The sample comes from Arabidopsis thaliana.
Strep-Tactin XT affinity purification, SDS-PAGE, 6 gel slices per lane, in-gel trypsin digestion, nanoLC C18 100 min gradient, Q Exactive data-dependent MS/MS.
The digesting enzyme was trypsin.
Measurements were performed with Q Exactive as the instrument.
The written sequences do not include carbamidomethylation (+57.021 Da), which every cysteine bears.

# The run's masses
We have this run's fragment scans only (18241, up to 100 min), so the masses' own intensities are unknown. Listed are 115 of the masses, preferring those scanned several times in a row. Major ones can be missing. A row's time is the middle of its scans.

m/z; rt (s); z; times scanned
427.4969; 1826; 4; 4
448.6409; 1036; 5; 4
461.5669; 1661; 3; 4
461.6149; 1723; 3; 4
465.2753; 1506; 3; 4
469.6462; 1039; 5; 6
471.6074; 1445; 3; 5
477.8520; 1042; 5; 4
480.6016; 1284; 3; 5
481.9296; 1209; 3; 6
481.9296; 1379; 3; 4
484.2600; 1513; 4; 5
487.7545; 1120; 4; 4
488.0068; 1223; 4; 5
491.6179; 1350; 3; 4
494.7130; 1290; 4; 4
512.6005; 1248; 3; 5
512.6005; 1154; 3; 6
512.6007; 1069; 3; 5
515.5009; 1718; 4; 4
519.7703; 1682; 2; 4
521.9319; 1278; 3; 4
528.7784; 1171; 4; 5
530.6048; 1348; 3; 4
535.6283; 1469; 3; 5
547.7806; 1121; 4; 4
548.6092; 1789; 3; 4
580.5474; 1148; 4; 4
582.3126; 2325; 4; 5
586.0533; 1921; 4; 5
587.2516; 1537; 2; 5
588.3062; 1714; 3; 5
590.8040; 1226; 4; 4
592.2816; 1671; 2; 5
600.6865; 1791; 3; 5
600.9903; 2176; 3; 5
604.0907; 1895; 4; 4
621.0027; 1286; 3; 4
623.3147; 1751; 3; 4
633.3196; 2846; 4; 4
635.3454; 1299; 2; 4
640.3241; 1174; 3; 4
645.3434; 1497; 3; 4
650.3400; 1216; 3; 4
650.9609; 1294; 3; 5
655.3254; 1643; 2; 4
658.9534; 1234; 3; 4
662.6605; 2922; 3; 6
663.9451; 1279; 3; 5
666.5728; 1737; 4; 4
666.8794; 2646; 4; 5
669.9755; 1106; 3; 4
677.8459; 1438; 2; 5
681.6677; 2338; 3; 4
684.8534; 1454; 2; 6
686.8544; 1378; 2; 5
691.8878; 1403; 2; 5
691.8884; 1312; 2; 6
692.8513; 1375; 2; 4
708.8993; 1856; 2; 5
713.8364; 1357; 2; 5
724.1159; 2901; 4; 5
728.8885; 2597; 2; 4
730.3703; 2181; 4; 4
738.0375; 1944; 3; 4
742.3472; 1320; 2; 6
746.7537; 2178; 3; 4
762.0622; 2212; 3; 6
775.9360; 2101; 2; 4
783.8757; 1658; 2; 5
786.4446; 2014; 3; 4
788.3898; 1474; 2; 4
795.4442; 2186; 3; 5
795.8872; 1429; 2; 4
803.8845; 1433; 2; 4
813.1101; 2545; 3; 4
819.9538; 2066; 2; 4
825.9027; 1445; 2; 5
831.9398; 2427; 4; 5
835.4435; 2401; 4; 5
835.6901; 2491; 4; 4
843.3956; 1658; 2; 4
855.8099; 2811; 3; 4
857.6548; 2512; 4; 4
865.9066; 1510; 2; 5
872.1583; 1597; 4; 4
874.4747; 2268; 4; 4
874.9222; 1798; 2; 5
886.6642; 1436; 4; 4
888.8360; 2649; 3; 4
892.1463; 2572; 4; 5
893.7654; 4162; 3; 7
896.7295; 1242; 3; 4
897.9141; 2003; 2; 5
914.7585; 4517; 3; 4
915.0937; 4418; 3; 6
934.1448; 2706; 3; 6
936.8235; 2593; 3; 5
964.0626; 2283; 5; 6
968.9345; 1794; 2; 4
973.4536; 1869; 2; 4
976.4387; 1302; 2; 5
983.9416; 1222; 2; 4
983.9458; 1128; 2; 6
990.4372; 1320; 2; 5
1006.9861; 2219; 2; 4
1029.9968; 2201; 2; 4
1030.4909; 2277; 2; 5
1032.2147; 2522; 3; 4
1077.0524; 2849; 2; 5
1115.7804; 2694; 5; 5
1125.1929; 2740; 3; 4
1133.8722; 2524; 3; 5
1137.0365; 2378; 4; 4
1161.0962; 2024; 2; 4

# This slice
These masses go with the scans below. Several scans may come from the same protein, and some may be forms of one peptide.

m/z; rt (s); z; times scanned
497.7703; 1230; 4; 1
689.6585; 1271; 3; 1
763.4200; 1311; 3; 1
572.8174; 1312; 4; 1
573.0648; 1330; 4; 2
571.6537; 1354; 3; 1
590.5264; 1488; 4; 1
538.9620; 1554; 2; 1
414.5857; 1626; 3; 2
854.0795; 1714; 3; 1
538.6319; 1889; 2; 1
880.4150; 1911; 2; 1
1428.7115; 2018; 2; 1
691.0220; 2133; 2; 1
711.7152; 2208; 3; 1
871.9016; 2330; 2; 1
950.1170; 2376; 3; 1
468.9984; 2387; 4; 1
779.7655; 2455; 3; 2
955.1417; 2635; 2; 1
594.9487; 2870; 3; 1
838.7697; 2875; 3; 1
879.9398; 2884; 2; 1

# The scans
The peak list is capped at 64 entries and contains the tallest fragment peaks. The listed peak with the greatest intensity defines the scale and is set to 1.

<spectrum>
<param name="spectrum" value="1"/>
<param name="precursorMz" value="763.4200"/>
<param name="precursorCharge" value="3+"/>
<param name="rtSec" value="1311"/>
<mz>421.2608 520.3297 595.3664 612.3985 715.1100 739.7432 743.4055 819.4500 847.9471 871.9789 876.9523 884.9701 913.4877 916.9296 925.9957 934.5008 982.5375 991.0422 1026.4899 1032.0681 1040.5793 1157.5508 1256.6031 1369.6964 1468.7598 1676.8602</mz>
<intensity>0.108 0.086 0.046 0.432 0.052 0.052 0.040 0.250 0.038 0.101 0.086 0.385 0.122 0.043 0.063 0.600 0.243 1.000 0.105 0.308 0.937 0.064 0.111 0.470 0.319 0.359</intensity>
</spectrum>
Proposed sequence: AHVIVMGATNRPNSIDPALRR [90%]
Protein: Cell division control protein 48 homolog A (CDC48A, P54609) (or a close relative)
Ion assignments: y5 = 612.3985, y15(2+) = 819.4500, y16(2+) = 884.9701, y17(2+) = 934.5008, y18(2+) = 991.0422, y19(2+) = 1040.5793, y20(3+) = 739.7432, b4 = 421.2608, b5 = 520.3297, b16 = 1676.8602, y5-NH3 = 595.3664, y17-NH3(2+) = 925.9957, y18-NH3(2+) = 982.5375, y19-NH3(2+) = 1032.0681

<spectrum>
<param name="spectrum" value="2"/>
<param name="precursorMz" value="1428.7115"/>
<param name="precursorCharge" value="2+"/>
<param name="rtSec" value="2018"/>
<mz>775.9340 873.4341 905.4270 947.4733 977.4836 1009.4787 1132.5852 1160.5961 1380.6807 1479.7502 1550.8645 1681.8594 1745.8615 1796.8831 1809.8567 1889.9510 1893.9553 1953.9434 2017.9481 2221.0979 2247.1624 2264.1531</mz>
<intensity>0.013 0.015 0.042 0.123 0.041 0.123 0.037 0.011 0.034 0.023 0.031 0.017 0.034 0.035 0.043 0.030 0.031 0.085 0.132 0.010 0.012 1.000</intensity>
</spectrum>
Proposed sequence: unidentified

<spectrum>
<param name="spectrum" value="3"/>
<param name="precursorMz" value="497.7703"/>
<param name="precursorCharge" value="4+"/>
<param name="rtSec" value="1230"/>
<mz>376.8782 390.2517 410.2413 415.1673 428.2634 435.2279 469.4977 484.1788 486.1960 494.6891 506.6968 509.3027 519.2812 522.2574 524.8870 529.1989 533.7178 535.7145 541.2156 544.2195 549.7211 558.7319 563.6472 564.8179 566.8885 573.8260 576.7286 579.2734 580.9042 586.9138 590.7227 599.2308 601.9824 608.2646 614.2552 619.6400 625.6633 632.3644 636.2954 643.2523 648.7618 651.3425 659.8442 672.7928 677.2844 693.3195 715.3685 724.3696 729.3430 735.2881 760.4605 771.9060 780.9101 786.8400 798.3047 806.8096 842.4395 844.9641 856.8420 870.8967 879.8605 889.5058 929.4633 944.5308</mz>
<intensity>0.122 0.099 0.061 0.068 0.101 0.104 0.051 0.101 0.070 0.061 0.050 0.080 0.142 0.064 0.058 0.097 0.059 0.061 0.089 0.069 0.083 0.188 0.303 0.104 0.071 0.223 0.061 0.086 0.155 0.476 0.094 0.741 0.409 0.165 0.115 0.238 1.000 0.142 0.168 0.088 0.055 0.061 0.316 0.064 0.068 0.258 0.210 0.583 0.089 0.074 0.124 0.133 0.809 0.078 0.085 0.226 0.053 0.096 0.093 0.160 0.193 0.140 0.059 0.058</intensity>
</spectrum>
Proposed sequence: LADKLEGDEKEKIEAATK [99%]
Protein: Heat shock 70 kDa protein BIP1 (BIP1, Q9LKR3) (or a close relative)
Ion assignments: y5 = 519.2812, y6 = 632.3644, y7 = 760.4605, y8 = 889.5058, y9(2+) = 509.3027, y10(2+) = 573.8260, y12(2+) = 659.8442, y13(2+) = 724.3696, y14(2+) = 780.9101, y15(2+) = 844.9641, y15(3+) = 563.6472, y16(3+) = 601.9824, y17(3+) = 625.6633, y17(4+) = 469.4977, b8 = 842.4395, y10-H2O(2+) = 564.8179, y12-NH3(2+) = 651.3425, y13-H2O(2+) = 715.3685, y14-H2O(2+) = 771.9060, b4-H2O = 410.2413

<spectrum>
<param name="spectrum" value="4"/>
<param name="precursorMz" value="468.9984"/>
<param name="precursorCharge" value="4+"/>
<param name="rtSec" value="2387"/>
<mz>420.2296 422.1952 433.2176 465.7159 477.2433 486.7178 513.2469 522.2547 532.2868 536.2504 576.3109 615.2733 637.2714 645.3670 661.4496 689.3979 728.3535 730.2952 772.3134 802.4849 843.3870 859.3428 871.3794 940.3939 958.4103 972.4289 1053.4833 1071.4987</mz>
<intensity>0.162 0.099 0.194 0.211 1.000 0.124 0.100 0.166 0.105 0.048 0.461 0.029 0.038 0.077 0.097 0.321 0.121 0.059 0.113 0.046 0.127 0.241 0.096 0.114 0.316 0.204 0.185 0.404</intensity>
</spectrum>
Proposed sequence: RVDEDVELDEEKLRK [60%]
Protein: DNA replication licensing factor MCM4 (MCM4, Q0WVF5), if the peptide is right
Ion assignments: y6 = 802.4849, b5 = 615.2733, b7 = 843.3870, b7(2+) = 422.1952, b9 = 1071.4987, b9(2+) = 536.2504, b9-H2O = 1053.4833

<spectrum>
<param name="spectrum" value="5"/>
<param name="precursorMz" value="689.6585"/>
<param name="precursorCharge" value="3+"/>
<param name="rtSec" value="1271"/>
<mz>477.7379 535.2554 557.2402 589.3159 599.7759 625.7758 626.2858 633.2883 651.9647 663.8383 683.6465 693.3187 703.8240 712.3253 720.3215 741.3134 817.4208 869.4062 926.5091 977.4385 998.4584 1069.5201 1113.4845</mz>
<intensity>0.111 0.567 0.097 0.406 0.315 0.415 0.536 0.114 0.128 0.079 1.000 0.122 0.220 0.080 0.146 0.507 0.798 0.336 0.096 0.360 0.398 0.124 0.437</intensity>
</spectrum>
Proposed sequence: RIGFDLDHDEKDSSYNR [90%]
Protein: Chaperone protein ClpC2, chloroplastic (CLPC2, Q9SXJ7)
Ion assignments: y5 = 626.2858, y6 = 741.3134, y7 = 869.4062, y8 = 998.4584, y9 = 1113.4845, y9(2+) = 557.2402, y10(2+) = 625.7758, b5 = 589.3159, b7 = 817.4208, b8(2+) = 477.7379, b9 = 1069.5201, b9(2+) = 535.2554, b10(2+) = 599.7759, b11(2+) = 663.8383, b12-H2O(2+) = 712.3253, precursor-H2O(3+) = 683.6465

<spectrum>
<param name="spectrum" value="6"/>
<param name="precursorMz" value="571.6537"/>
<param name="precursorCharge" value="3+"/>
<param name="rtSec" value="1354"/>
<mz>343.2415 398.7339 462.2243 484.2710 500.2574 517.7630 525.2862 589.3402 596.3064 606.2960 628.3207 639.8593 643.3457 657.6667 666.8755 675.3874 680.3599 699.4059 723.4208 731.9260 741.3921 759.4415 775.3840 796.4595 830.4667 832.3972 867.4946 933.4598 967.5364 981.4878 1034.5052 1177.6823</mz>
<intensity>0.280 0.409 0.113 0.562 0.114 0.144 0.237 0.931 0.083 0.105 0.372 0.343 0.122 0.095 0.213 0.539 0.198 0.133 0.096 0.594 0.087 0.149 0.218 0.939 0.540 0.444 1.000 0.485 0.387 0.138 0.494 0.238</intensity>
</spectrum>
Proposed sequence: SYLATPLHAEVVEKR [99%]
Protein: MA3 DOMAIN-CONTAINING TRANSLATION REGULATORY FACTOR 2 (MRF2, O80548)
Ion assignments: y6 = 759.4415, y7 = 830.4667, y8 = 967.5364, y8(2+) = 484.2710, y10 = 1177.6823, y10(2+) = 589.3402, y11(2+) = 639.8593, y12(2+) = 675.3874, y13(2+) = 731.9260, y12-NH3(2+) = 666.8755, y13-NH3(2+) = 723.4208

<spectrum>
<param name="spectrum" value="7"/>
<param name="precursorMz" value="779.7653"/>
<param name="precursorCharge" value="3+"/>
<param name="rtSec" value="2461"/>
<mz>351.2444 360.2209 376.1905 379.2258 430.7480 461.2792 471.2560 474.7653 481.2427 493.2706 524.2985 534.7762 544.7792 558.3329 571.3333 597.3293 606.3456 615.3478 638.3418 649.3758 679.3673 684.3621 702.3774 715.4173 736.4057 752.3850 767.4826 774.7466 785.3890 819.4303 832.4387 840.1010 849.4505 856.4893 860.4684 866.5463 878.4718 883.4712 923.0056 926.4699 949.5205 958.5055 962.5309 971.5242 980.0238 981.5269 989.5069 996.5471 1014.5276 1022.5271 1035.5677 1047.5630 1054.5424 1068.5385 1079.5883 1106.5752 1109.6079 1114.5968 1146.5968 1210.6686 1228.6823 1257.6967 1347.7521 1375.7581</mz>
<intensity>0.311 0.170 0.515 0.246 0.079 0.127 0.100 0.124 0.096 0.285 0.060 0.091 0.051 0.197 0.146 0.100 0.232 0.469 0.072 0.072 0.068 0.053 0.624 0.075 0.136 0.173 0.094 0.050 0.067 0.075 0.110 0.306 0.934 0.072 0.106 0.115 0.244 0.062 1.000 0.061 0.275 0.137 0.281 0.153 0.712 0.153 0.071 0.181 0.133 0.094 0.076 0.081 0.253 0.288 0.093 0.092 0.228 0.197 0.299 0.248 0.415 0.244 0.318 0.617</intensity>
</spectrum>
Proposed sequence: no reliable match

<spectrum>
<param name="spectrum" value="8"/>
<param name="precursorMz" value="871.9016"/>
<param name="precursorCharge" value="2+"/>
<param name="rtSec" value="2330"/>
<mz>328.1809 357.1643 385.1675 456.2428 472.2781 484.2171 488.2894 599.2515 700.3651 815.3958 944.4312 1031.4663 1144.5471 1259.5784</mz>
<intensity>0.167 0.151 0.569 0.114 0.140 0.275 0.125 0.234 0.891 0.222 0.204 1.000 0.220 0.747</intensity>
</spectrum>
Proposed sequence: (-17.03)-QCLVDLSEDPDVDVR [99%]
Protein: Serine/threonine-protein phosphatase 2A 65 kDa regulatory subunit A alpha isoform (PP2AA1, Q38845)
Ion assignments: y4 = 488.2894, y6 = 700.3651, y7 = 815.3958, y8 = 944.4312, y9 = 1031.4663, y10 = 1144.5471, y11 = 1259.5784, b4 = 484.2171, b5 = 599.2515, a3 = 357.1643

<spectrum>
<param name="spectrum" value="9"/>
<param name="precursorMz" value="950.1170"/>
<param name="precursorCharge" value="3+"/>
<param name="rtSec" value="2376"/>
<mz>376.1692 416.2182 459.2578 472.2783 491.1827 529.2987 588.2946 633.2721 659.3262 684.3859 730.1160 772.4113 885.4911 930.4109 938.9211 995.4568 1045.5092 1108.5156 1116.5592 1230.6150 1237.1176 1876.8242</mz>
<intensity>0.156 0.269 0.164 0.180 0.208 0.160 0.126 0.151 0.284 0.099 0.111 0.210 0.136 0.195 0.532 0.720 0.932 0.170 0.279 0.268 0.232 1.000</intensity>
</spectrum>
Proposed sequence: M(+15.99)DLDGLVVIGGDDSNTNACLLAEHFR [90%]
Protein: Pyrophosphate--fructose 6-phosphate 1-phosphotransferase subunit beta 2 (PFP-BETA2, F4JGR5)
Ion assignments: y4 = 588.2946, y5 = 659.3262, y6 = 772.4113, y7 = 885.4911, y8 = 1045.5092, y9 = 1116.5592, y10 = 1230.6150, y17 = 1876.8242, y17(2+) = 938.9211, y18(2+) = 995.4568, b4 = 491.1827, y17-NH3(2+) = 930.4109

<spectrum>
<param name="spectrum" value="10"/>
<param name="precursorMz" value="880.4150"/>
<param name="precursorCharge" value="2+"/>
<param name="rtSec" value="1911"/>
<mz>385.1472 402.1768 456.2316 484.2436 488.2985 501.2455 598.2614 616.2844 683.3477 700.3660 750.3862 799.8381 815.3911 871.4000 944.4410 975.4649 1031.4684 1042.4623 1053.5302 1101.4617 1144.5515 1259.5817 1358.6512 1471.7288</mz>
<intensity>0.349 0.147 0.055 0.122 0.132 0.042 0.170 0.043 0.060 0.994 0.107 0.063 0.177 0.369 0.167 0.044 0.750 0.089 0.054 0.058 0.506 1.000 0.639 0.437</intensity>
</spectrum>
Compared with scan 8, this peptide measures about 17.03 Da heavier. Shared peaks include scan 8's y6, y7, y8, y9, y10 and y11. Shifted by that mass: that scan's b4 to 501.2455, b5 to 616.2844.
Proposed sequence: QCLVDLSEDPDVDVR [99%]
Protein: Serine/threonine-protein phosphatase 2A 65 kDa regulatory subunit A alpha isoform (PP2AA1, Q38845)
Ion assignments: y6 = 700.3660, y7 = 815.3911, y8 = 944.4410, y9 = 1031.4684, y10 = 1144.5515, y11 = 1259.5817, y12 = 1358.6512, y13 = 1471.7288, b3 = 402.1768, b4 = 501.2455, b5 = 616.2844, y6-NH3 = 683.3477, b5-H2O = 598.2614, b9-H2O = 1042.4623, precursor-H2O(2+) = 871.4000

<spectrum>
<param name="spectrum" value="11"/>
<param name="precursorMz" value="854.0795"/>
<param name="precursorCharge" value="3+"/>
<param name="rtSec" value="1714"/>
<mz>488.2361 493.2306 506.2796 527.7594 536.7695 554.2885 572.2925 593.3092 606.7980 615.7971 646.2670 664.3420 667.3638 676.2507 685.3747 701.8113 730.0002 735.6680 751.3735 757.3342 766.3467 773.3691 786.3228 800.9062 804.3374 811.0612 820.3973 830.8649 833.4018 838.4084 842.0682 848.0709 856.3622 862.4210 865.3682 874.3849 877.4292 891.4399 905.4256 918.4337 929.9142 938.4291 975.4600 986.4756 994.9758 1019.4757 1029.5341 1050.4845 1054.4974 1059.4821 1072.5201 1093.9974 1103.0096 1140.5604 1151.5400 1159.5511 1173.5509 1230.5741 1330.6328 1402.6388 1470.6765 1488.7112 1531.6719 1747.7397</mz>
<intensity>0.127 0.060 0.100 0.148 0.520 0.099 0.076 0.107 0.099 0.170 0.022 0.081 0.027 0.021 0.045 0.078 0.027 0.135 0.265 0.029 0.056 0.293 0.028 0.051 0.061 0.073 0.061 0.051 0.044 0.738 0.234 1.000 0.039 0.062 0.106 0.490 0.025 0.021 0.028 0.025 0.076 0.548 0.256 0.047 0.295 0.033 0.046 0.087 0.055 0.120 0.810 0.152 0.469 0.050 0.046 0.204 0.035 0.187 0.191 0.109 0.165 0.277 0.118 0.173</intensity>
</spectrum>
Proposed sequence: ELLSELKSEEGDGTPHSSASPFSR [99%]
Protein: Protein HLB1 (HLB1, Q9FHY8)
Ion assignments: y4 = 506.2796, y5 = 593.3092, y6 = 664.3420, y7 = 751.3735, y8 = 838.4084, y9 = 975.4600, y9(2+) = 488.2361, y10 = 1072.5201, y10(2+) = 536.7695, y11 = 1173.5509, y12 = 1230.5741, y12(2+) = 615.7971, y14 = 1402.6388, y14(2+) = 701.8113, y15 = 1531.6719, y15(2+) = 766.3467, y16(2+) = 830.8649, y17 = 1747.7397, y17(2+) = 874.3849, y18(2+) = 938.4291, y19(2+) = 994.9758, y20(2+) = 1059.4821, y21(2+) = 1103.0096, y22(2+) = 1159.5511, y22(3+) = 773.3691, y23(3+) = 811.0612, b5 = 572.2925, b6 = 685.3747, b9 = 1029.5341, b12 = 1330.6328, b14 = 1488.7112, b17(2+) = 905.4256, y8-H2O = 820.3973, y10-H2O = 1054.4974, y10-H2O(2+) = 527.7594, y12-H2O(2+) = 606.7980, y15-H2O(2+) = 757.3342, y17-H2O(2+) = 865.3682, y18-NH3(2+) = 929.9142, y20-H2O(2+) = 1050.4845, y21-H2O(2+) = 1093.9974, b5-H2O = 554.2885, b6-H2O = 667.3638, b10-H2O = 1140.5604, b14-H2O = 1470.6765, b20-NH3(2+) = 1019.4757, precursor-H2O(3+) = 848.0709

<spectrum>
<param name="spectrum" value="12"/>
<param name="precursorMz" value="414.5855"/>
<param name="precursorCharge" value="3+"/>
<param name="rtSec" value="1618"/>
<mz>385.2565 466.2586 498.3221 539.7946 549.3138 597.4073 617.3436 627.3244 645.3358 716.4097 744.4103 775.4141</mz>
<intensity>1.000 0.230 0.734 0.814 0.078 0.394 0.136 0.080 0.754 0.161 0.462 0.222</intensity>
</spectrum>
Proposed sequence: KGAPSGFVLPIR [90%]
Protein: Formate--tetrahydrofolate ligase (THFS, Q9SPK5)
Ion assignments: y3 = 385.2565, y5 = 597.4073, b7 = 645.3358, b8 = 744.4103, b7-H2O = 627.3244, a7 = 617.3436, a8 = 716.4097

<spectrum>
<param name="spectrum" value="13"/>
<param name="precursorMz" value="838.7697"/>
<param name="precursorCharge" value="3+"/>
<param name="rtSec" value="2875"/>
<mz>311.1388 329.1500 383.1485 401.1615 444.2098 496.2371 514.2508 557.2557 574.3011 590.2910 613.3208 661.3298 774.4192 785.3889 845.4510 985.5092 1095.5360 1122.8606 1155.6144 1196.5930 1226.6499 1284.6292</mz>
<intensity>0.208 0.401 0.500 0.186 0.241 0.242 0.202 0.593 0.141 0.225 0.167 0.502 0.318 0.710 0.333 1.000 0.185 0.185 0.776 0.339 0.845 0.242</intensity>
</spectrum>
Proposed sequence: (+42.01)-ASQLDLIGGDYIAGISINPPTNSR [90%]
Protein: Pyrophosphate--fructose 6-phosphate 1-phosphotransferase subunit beta 2 (PFP-BETA2, F4JGR5)
Ion assignments: y5 = 574.3011, y7 = 785.3889, y9 = 985.5092, y11 = 1155.6144, y12 = 1226.6499, b3 = 329.1500, b5 = 557.2557, b3-H2O = 311.1388, int SQLD = 444.2098

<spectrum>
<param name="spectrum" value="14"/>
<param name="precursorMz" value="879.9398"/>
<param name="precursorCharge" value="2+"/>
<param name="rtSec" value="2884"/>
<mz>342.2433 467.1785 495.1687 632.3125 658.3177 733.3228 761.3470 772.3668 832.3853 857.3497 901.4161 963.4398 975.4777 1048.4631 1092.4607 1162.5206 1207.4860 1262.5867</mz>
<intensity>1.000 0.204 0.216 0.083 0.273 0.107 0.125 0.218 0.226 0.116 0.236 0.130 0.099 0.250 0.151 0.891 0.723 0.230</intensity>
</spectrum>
Proposed sequence: VGGFAAEEAMEDPIPIL [90%]
Protein: Chaperone protein ClpC2, chloroplastic (CLPC2, Q9SXJ7)
Ion assignments: y3 = 342.2433, b7 = 632.3125, b8 = 761.3470, b9 = 832.3853, b10 = 963.4398, b11 = 1092.4607, b12 = 1207.4860

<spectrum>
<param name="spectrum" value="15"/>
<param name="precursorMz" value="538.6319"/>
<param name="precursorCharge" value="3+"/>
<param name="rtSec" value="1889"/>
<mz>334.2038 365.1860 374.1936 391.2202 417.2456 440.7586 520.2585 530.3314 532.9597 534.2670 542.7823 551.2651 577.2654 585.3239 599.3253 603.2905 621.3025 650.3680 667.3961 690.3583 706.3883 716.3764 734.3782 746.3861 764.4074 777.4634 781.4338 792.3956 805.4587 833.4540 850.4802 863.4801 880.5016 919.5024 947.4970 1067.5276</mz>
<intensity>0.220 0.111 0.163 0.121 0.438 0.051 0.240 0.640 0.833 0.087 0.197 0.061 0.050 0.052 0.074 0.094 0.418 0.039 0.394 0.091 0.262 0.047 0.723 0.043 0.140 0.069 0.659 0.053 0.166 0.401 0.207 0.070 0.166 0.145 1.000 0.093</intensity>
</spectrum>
Proposed sequence: SRFETLVNHLIER [99%]
Protein: Heat shock 70 kDa protein 10, mitochondrial (HSP70-10, Q9LDZ0)
Ion assignments: y3 = 417.2456, y4 = 530.3314, y5 = 667.3961, y6 = 781.4338, y6(2+) = 391.2202, y7 = 880.5016, y7(2+) = 440.7586, b4 = 520.2585, b5 = 621.3025, b6 = 734.3782, b7 = 833.4540, b8 = 947.4970, b9(2+) = 542.7823, b10(2+) = 599.3253, y5-NH3 = 650.3680, y6-NH3 = 764.4074, y7-NH3 = 863.4801, b5-H2O = 603.2905, b6-H2O = 716.3764, b9-NH3 = 1067.5276, b9-NH3(2+) = 534.2670, a6 = 706.3883, a7 = 805.4587, a8 = 919.5024, precursor-NH3(3+) = 532.9597

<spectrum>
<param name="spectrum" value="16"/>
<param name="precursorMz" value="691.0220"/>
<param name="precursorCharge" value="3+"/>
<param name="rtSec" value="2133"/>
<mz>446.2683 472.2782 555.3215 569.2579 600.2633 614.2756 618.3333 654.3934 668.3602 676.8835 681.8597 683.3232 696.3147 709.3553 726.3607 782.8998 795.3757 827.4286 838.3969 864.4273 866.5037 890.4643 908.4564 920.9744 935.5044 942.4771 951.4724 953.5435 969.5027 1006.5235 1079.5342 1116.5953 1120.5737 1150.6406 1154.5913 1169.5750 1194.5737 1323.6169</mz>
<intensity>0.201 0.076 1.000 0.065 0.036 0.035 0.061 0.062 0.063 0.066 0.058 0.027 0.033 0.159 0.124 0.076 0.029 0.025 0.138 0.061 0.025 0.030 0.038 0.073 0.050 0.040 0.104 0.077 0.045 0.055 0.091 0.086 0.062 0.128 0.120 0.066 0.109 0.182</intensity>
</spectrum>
Proposed sequence: MVLYLKEDQLEYLEER [99%]
Protein: Heat shock protein 90-2 (HSP90-2, P55737)
Ion assignments: y5 = 709.3553, y6 = 838.3969, y7 = 951.4724, y8 = 1079.5342, y9 = 1194.5737, y10 = 1323.6169, y11(2+) = 726.3607, y12(2+) = 782.8998, y13(2+) = 864.4273, y14(2+) = 920.9744, b9 = 1120.5737, b11(2+) = 681.8597

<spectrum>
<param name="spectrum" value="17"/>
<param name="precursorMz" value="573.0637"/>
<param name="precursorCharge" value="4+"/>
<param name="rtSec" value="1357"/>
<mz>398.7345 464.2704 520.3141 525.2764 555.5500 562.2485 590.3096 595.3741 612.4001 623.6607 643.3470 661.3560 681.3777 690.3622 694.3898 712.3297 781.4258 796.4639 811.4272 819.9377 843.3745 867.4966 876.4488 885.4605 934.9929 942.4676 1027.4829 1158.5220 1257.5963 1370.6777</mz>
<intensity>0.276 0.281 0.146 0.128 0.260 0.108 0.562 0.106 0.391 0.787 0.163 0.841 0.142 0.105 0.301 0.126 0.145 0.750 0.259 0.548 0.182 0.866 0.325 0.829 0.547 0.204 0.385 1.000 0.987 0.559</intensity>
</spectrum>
Relative to scan 1, the neutral mass is about 0.99 Da heavier. The peaks in common include scan 1's y5. Shifted by that mass, divided by the ion's charge: scan 1's y15(2+) to 819.9377, y16(2+) to 885.4605, y17(2+) to 934.9929.
Proposed sequence: AHVIVMGATNRPN(+0.98)SIDPALRR [50%]; AHVIVMGATN(+0.98)RPNSIDPALRR [35%]
Protein: Cell division control protein 48 homolog A (CDC48A, P54609) (or a close relative)
Ion assignments, assuming the first: y5 = 612.4001, y8(2+) = 464.2704, y15(2+) = 819.9377, y16(2+) = 885.4605, y17(2+) = 934.9929, y17(3+) = 623.6607, y18(3+) = 661.3560, y19(3+) = 694.3898, b5 = 520.3141, y5-NH3 = 595.3741, y15-NH3(2+) = 811.4272, y16-H2O(2+) = 876.4488, b7-H2O = 690.3622

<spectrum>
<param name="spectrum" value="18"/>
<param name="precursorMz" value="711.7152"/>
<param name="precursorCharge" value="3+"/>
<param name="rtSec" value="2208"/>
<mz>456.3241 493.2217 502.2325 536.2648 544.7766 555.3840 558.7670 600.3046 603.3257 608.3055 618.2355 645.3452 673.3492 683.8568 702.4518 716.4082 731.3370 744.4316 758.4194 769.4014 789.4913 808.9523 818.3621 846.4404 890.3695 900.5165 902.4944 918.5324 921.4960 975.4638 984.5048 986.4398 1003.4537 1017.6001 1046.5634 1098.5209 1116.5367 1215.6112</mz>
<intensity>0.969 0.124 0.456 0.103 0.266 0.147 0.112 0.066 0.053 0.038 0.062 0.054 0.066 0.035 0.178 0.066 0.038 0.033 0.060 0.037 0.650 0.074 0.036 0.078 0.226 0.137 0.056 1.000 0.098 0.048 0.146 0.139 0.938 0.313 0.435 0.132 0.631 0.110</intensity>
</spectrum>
Proposed sequence: IGSQMKENDLVESFVPLVK [99%]
Protein: Serine/threonine-protein phosphatase 2A 65 kDa regulatory subunit A alpha isoform (PP2AA1, Q38845)
Ion assignments: y4 = 456.3241, y5 = 555.3840, y6 = 702.4518, y7 = 789.4913, y8 = 918.5324, y9 = 1017.6001, y14(2+) = 808.9523, b6 = 645.3452, b9 = 1003.4537, b9(2+) = 502.2325, b10 = 1116.5367, b10(2+) = 558.7670, b11 = 1215.6112, b11(2+) = 608.3055, y8-H2O = 900.5165, b9-NH3 = 986.4398, b9-H2O(2+) = 493.2217, b10-H2O = 1098.5209, a9 = 975.4638

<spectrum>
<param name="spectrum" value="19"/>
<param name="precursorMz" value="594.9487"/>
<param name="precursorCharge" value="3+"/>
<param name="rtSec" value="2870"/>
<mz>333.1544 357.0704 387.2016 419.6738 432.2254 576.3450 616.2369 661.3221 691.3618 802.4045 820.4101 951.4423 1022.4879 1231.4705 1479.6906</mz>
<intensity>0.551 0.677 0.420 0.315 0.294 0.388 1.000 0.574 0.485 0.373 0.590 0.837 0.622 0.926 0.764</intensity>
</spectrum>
Proposed sequence: VGGFAAEEAMEDPIPIL and an aluminium ion in place of three protons (+23.958 Da), position not fixed by the fragments [40%]
Protein: Chaperone protein ClpC2, chloroplastic (CLPC2, Q9SXJ7), if the peptide is right
Ion assignments: y6 = 691.3618, y7 = 820.4101, y8 = 951.4423, y9 = 1022.4879, b5 = 432.2254, b12 = 1231.4705, y7-H2O = 802.4045, int GGFA = 333.1544

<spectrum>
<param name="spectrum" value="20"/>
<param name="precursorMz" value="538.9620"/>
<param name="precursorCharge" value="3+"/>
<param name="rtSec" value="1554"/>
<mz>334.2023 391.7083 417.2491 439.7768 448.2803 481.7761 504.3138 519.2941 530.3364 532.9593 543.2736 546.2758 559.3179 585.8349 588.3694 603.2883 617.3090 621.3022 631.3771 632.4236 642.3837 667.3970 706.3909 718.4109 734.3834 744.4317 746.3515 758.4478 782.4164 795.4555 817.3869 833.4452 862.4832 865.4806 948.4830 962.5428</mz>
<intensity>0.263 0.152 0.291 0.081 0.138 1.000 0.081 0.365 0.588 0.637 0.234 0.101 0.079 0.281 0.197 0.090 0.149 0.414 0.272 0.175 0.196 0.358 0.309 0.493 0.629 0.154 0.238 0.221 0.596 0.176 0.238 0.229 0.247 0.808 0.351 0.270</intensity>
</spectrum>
Relative to scan 15, the neutral mass is about 0.99 Da heavier. Shared peaks include that scan's b5, b6, b7, y3, y4 and y5. Shifted by that mass, divided by the ion's charge: that scan's b8 to 948.4830, b9(2+) to 543.2736, y6 to 782.4164, y6(2+) to 391.7083.
Proposed sequence: SRFETLVN(+0.98)HLIER [99%]
Protein: Heat shock 70 kDa protein 10, mitochondrial (HSP70-10, Q9LDZ0)
Ion assignments: y3 = 417.2491, y4 = 530.3364, y5 = 667.3970, y5(2+) = 334.2023, y6 = 782.4164, y6(2+) = 391.7083, b5 = 621.3022, b6 = 734.3834, b7 = 833.4452, b8 = 948.4830, b9(2+) = 543.2736, b5-H2O = 603.2883, a6 = 706.3909, precursor-H2O(3+) = 532.9593

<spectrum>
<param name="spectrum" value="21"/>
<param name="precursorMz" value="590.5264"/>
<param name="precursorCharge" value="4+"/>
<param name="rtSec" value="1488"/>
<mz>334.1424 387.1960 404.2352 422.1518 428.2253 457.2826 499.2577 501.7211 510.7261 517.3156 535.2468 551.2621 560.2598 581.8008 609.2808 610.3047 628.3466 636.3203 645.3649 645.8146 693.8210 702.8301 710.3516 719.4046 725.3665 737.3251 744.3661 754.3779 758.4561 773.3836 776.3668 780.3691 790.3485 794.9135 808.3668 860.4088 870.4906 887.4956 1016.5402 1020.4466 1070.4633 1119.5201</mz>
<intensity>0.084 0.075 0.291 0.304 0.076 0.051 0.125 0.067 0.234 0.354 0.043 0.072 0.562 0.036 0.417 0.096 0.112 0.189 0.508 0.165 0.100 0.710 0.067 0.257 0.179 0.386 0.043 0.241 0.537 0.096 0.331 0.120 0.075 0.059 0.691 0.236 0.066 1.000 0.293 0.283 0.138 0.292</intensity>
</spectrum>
Proposed sequence: KFSMDAGAFDAVVCSHHAHSGK [99%]
Protein: Formate--tetrahydrofolate ligase (THFS, Q9SPK5)
Ion assignments: y4 = 428.2253, y5 = 499.2577, y6 = 636.3203, y7 = 773.3836, y7(2+) = 387.1960, y8 = 860.4088, y9 = 1020.4466, y9(2+) = 510.7261, y10 = 1119.5201, y10(2+) = 560.2598, y13(2+) = 702.8301, y14(2+) = 776.3668, b5 = 609.2808, b7 = 737.3251, b8 = 808.3668, b10 = 1070.4633, y9-H2O(2+) = 501.7211, y10-H2O(2+) = 551.2621, y13-H2O(2+) = 693.8210, b8-H2O = 790.3485, a8 = 780.3691, int AFD = 334.1424

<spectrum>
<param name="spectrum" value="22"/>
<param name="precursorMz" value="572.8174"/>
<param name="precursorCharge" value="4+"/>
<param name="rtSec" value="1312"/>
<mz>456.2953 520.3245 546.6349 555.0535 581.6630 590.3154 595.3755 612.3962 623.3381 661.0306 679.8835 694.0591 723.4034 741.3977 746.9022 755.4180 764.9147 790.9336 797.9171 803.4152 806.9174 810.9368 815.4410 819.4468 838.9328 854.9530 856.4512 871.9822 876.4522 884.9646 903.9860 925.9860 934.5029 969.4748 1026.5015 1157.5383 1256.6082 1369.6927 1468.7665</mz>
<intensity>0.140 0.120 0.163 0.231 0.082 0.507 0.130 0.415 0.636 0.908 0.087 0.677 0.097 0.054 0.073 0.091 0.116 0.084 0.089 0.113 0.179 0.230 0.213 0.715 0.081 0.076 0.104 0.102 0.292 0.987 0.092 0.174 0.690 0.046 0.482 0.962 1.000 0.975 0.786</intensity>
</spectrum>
Same neutral mass as scan 1, in a different charge state and at about the same time. Shared peaks include that scan's b5, y5, y15(2+), y16(2+) and y17(2+).
Proposed sequence: AHVIVMGATNRPNSIDPALRR [90%]
Protein: Cell division control protein 48 homolog A (CDC48A, P54609) (or a close relative)
Ion assignments: y5 = 612.3962, y13(2+) = 755.4180, y14(2+) = 790.9336, y15(2+) = 819.4468, y15(3+) = 546.6349, y16(2+) = 884.9646, y16(3+) = 590.3154, y17(2+) = 934.5029, y17(3+) = 623.3381, y18(3+) = 661.0306, y19(3+) = 694.0591, y20(4+) = 555.0535, b5 = 520.3245, b16(2+) = 838.9328, y5-NH3 = 595.3755, y13-NH3(2+) = 746.9022, y15-NH3(2+) = 810.9368, y16-NH3(2+) = 876.4522, y17-NH3(2+) = 925.9860

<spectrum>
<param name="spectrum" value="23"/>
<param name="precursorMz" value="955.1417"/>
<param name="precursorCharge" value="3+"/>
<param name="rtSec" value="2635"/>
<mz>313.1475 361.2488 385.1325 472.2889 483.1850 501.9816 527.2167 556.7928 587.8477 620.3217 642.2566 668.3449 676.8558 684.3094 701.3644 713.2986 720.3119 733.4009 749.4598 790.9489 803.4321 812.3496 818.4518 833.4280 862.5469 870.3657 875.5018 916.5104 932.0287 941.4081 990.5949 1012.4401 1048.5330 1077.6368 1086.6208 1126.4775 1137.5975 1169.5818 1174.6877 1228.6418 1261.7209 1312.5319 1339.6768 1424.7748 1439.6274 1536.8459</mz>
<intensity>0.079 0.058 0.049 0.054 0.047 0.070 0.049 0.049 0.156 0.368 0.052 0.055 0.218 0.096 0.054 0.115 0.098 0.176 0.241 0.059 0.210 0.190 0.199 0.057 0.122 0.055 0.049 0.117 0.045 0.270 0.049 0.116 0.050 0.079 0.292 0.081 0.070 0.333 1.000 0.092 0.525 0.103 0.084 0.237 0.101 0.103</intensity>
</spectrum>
Proposed sequence: APN(+0.98)GDAWVEANGQQYSPSQIGAFILTK [90%]
Protein: Heat shock 70 kDa protein 10, mitochondrial (HSP70-10, Q9LDZ0)
Ion assignments: y3 = 361.2488, y7 = 749.4598, y8 = 862.5469, y9 = 990.5949, y10 = 1077.6368, y11 = 1174.6877, y11(2+) = 587.8477, y12 = 1261.7209, y13 = 1424.7748, b6 = 527.2167, b7 = 713.2986, b8 = 812.3496, b9 = 941.4081, b10 = 1012.4401, b11 = 1126.4775, b14 = 1439.6274, int PN(+0.98)GDAW = 642.2566

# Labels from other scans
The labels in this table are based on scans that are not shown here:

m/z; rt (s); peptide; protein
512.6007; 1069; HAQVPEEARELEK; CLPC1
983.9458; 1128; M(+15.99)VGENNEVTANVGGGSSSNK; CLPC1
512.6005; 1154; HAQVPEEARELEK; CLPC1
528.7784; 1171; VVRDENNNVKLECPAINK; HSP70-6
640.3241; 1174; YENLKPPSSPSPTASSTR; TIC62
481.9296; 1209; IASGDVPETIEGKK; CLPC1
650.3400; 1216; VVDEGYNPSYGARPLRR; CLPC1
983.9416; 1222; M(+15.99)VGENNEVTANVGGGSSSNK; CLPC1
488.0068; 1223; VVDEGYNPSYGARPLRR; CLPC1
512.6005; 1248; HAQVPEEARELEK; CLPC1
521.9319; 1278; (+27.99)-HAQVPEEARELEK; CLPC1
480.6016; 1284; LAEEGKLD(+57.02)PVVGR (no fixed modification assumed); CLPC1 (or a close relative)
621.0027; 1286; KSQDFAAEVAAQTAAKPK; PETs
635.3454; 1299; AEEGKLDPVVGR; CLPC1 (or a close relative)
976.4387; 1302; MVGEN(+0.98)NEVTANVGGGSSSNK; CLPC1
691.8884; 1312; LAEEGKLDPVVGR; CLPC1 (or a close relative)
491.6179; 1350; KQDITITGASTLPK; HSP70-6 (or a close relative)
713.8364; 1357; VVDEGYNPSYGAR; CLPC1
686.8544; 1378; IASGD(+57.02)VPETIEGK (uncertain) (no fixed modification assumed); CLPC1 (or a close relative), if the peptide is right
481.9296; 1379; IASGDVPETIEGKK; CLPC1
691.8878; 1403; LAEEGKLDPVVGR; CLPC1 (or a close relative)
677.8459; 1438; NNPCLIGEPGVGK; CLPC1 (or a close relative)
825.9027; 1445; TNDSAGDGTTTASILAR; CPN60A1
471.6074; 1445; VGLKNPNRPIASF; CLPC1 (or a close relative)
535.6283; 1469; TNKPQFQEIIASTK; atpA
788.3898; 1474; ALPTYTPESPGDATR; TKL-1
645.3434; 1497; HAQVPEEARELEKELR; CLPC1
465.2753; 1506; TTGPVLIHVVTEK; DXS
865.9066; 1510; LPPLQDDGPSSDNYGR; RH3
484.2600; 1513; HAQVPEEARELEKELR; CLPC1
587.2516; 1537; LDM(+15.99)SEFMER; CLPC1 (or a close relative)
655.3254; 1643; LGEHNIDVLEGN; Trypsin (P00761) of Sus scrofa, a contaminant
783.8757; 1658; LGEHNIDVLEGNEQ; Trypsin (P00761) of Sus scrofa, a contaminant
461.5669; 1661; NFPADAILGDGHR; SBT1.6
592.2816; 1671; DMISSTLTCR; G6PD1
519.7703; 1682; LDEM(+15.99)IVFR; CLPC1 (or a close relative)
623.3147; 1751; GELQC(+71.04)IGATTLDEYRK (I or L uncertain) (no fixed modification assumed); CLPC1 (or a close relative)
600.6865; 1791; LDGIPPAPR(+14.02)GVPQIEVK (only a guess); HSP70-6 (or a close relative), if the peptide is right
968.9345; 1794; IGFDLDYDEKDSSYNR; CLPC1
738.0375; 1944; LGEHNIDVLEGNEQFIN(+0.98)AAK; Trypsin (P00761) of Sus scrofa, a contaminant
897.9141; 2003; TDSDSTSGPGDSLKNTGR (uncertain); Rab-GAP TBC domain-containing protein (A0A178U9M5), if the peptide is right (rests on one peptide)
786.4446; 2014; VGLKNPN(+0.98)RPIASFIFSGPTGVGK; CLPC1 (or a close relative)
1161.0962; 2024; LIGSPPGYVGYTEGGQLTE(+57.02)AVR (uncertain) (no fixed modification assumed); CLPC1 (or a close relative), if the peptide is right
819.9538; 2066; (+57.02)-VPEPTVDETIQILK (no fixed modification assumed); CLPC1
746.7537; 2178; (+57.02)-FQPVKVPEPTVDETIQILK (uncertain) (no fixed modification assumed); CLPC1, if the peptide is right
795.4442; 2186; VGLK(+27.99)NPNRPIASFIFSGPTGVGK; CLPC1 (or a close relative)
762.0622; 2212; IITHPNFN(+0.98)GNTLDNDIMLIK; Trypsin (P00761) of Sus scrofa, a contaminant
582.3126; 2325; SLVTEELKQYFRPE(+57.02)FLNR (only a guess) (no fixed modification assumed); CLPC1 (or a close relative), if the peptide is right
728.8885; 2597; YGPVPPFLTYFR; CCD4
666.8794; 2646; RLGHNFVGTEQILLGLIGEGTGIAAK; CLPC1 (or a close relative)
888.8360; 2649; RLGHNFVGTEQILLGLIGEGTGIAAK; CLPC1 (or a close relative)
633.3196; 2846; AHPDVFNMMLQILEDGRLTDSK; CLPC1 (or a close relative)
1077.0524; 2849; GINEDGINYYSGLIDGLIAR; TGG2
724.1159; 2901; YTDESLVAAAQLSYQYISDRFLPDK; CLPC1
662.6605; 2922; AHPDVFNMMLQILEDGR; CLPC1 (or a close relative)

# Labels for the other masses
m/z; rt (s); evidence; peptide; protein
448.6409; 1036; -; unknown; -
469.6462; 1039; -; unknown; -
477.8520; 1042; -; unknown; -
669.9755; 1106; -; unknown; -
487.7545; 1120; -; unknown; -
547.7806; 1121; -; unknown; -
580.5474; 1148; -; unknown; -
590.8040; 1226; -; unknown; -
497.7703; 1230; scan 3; LADKLEGDEKEKIEAATK; BIP1 (or a close relative)
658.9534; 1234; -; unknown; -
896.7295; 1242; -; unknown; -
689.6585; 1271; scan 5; RIGFDLDHDEKDSSYNR; CLPC2
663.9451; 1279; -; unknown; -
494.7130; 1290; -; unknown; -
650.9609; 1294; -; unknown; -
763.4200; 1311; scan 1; AHVIVMGATNRPNSIDPALRR; CDC48A (or a close relative)
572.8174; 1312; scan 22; AHVIVMGATNRPNSIDPALRR; CDC48A (or a close relative)
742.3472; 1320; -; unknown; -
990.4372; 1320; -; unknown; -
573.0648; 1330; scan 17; AHVIVMGATNRPN(+0.98)SIDPALRR (site uncertain); CDC48A (or a close relative)
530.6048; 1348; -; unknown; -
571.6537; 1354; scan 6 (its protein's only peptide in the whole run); SYLATPLHAEVVEKR; MRF2 (rests on one peptide)
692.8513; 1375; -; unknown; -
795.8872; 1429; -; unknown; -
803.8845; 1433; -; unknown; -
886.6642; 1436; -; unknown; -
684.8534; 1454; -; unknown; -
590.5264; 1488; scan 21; KFSMDAGAFDAVVCSHHAHSGK; THFS
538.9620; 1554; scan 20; SRFETLVN(+0.98)HLIER; HSP70-10
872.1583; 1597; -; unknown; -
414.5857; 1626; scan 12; KGAPSGFVLPIR; THFS
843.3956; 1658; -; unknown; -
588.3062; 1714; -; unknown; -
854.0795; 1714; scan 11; ELLSELKSEEGDGTPHSSASPFSR; HLB1
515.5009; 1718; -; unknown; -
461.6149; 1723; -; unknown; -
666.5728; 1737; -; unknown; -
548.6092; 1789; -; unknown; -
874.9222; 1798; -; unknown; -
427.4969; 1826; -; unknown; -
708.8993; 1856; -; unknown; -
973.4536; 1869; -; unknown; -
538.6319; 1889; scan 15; SRFETLVNHLIER; HSP70-10
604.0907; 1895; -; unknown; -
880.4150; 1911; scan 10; QCLVDLSEDPDVDVR; PP2AA1
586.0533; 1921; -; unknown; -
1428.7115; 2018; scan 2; unknown; -
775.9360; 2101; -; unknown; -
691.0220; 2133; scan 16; MVLYLKEDQLEYLEER; HSP90-2
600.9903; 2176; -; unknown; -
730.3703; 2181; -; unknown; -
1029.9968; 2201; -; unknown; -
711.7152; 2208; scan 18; IGSQMKENDLVESFVPLVK; PP2AA1
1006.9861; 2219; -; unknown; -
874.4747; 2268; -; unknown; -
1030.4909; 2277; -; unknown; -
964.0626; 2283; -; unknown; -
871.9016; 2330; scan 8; (-17.03)-QCLVDLSEDPDVDVR; PP2AA1
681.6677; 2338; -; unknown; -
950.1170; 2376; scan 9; M(+15.99)DLDGLVVIGGDDSNTNACLLAEHFR; PFP-BETA2
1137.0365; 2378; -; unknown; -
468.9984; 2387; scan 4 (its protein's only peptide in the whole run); RVDEDVELDEEKLRK (uncertain); MCM4, if the peptide is right (rests on one peptide)
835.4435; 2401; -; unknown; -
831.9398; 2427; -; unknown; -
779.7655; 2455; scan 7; unknown; -
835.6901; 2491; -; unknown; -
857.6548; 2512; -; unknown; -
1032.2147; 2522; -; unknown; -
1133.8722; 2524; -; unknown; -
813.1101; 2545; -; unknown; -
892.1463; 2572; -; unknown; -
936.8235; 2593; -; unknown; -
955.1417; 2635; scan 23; APN(+0.98)GDAWVEANGQQYSPSQIGAFILTK; HSP70-10
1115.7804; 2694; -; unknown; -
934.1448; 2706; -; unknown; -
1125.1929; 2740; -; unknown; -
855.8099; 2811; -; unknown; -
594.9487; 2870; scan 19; VGGFAAEEAMEDPIPIL and an aluminium ion in place of three protons (+23.958 Da), position not fixed by the fragments (only a guess); CLPC2, if the peptide is right
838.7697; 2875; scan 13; (+42.01)-ASQLDLIGGDYIAGISINPPTNSR; PFP-BETA2
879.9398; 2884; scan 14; VGGFAAEEAMEDPIPIL; CLPC2
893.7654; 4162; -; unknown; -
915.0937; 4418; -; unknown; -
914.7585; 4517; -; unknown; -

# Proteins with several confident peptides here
- Scans 5 and 14: 2 peptides of Chaperone protein ClpC2, chloroplastic (CLPC2, Q9SXJ7). These scans cover residues 792-808 and 936-952 of its 952 residues. Scan 19 may belong here too.
- Scans 8, 10 and 18: 2 peptides of Serine/threonine-protein phosphatase 2A 65 kDa regulatory subunit A alpha isoform (PP2AA1, Q38845). These scans cover residues 113-131 and 556-570 of its 588 residues.
- Scans 9 and 13: 2 peptides of Pyrophosphate--fructose 6-phosphate 1-phosphotransferase subunit beta 2 (PFP-BETA2, F4JGR5). These scans cover residues 2-25 and 190-215 of its 569 residues.
- Scans 12 and 21: 2 peptides of Formate--tetrahydrofolate ligase (THFS, Q9SPK5). These scans cover residues 471-492 and 577-588 of its 634 residues.
- Scans 15, 20 and 23: 2 peptides of Heat shock 70 kDa protein 10, mitochondrial (HSP70-10, Q9LDZ0). These scans cover residues 151-177 and 352-364 of its 682 residues.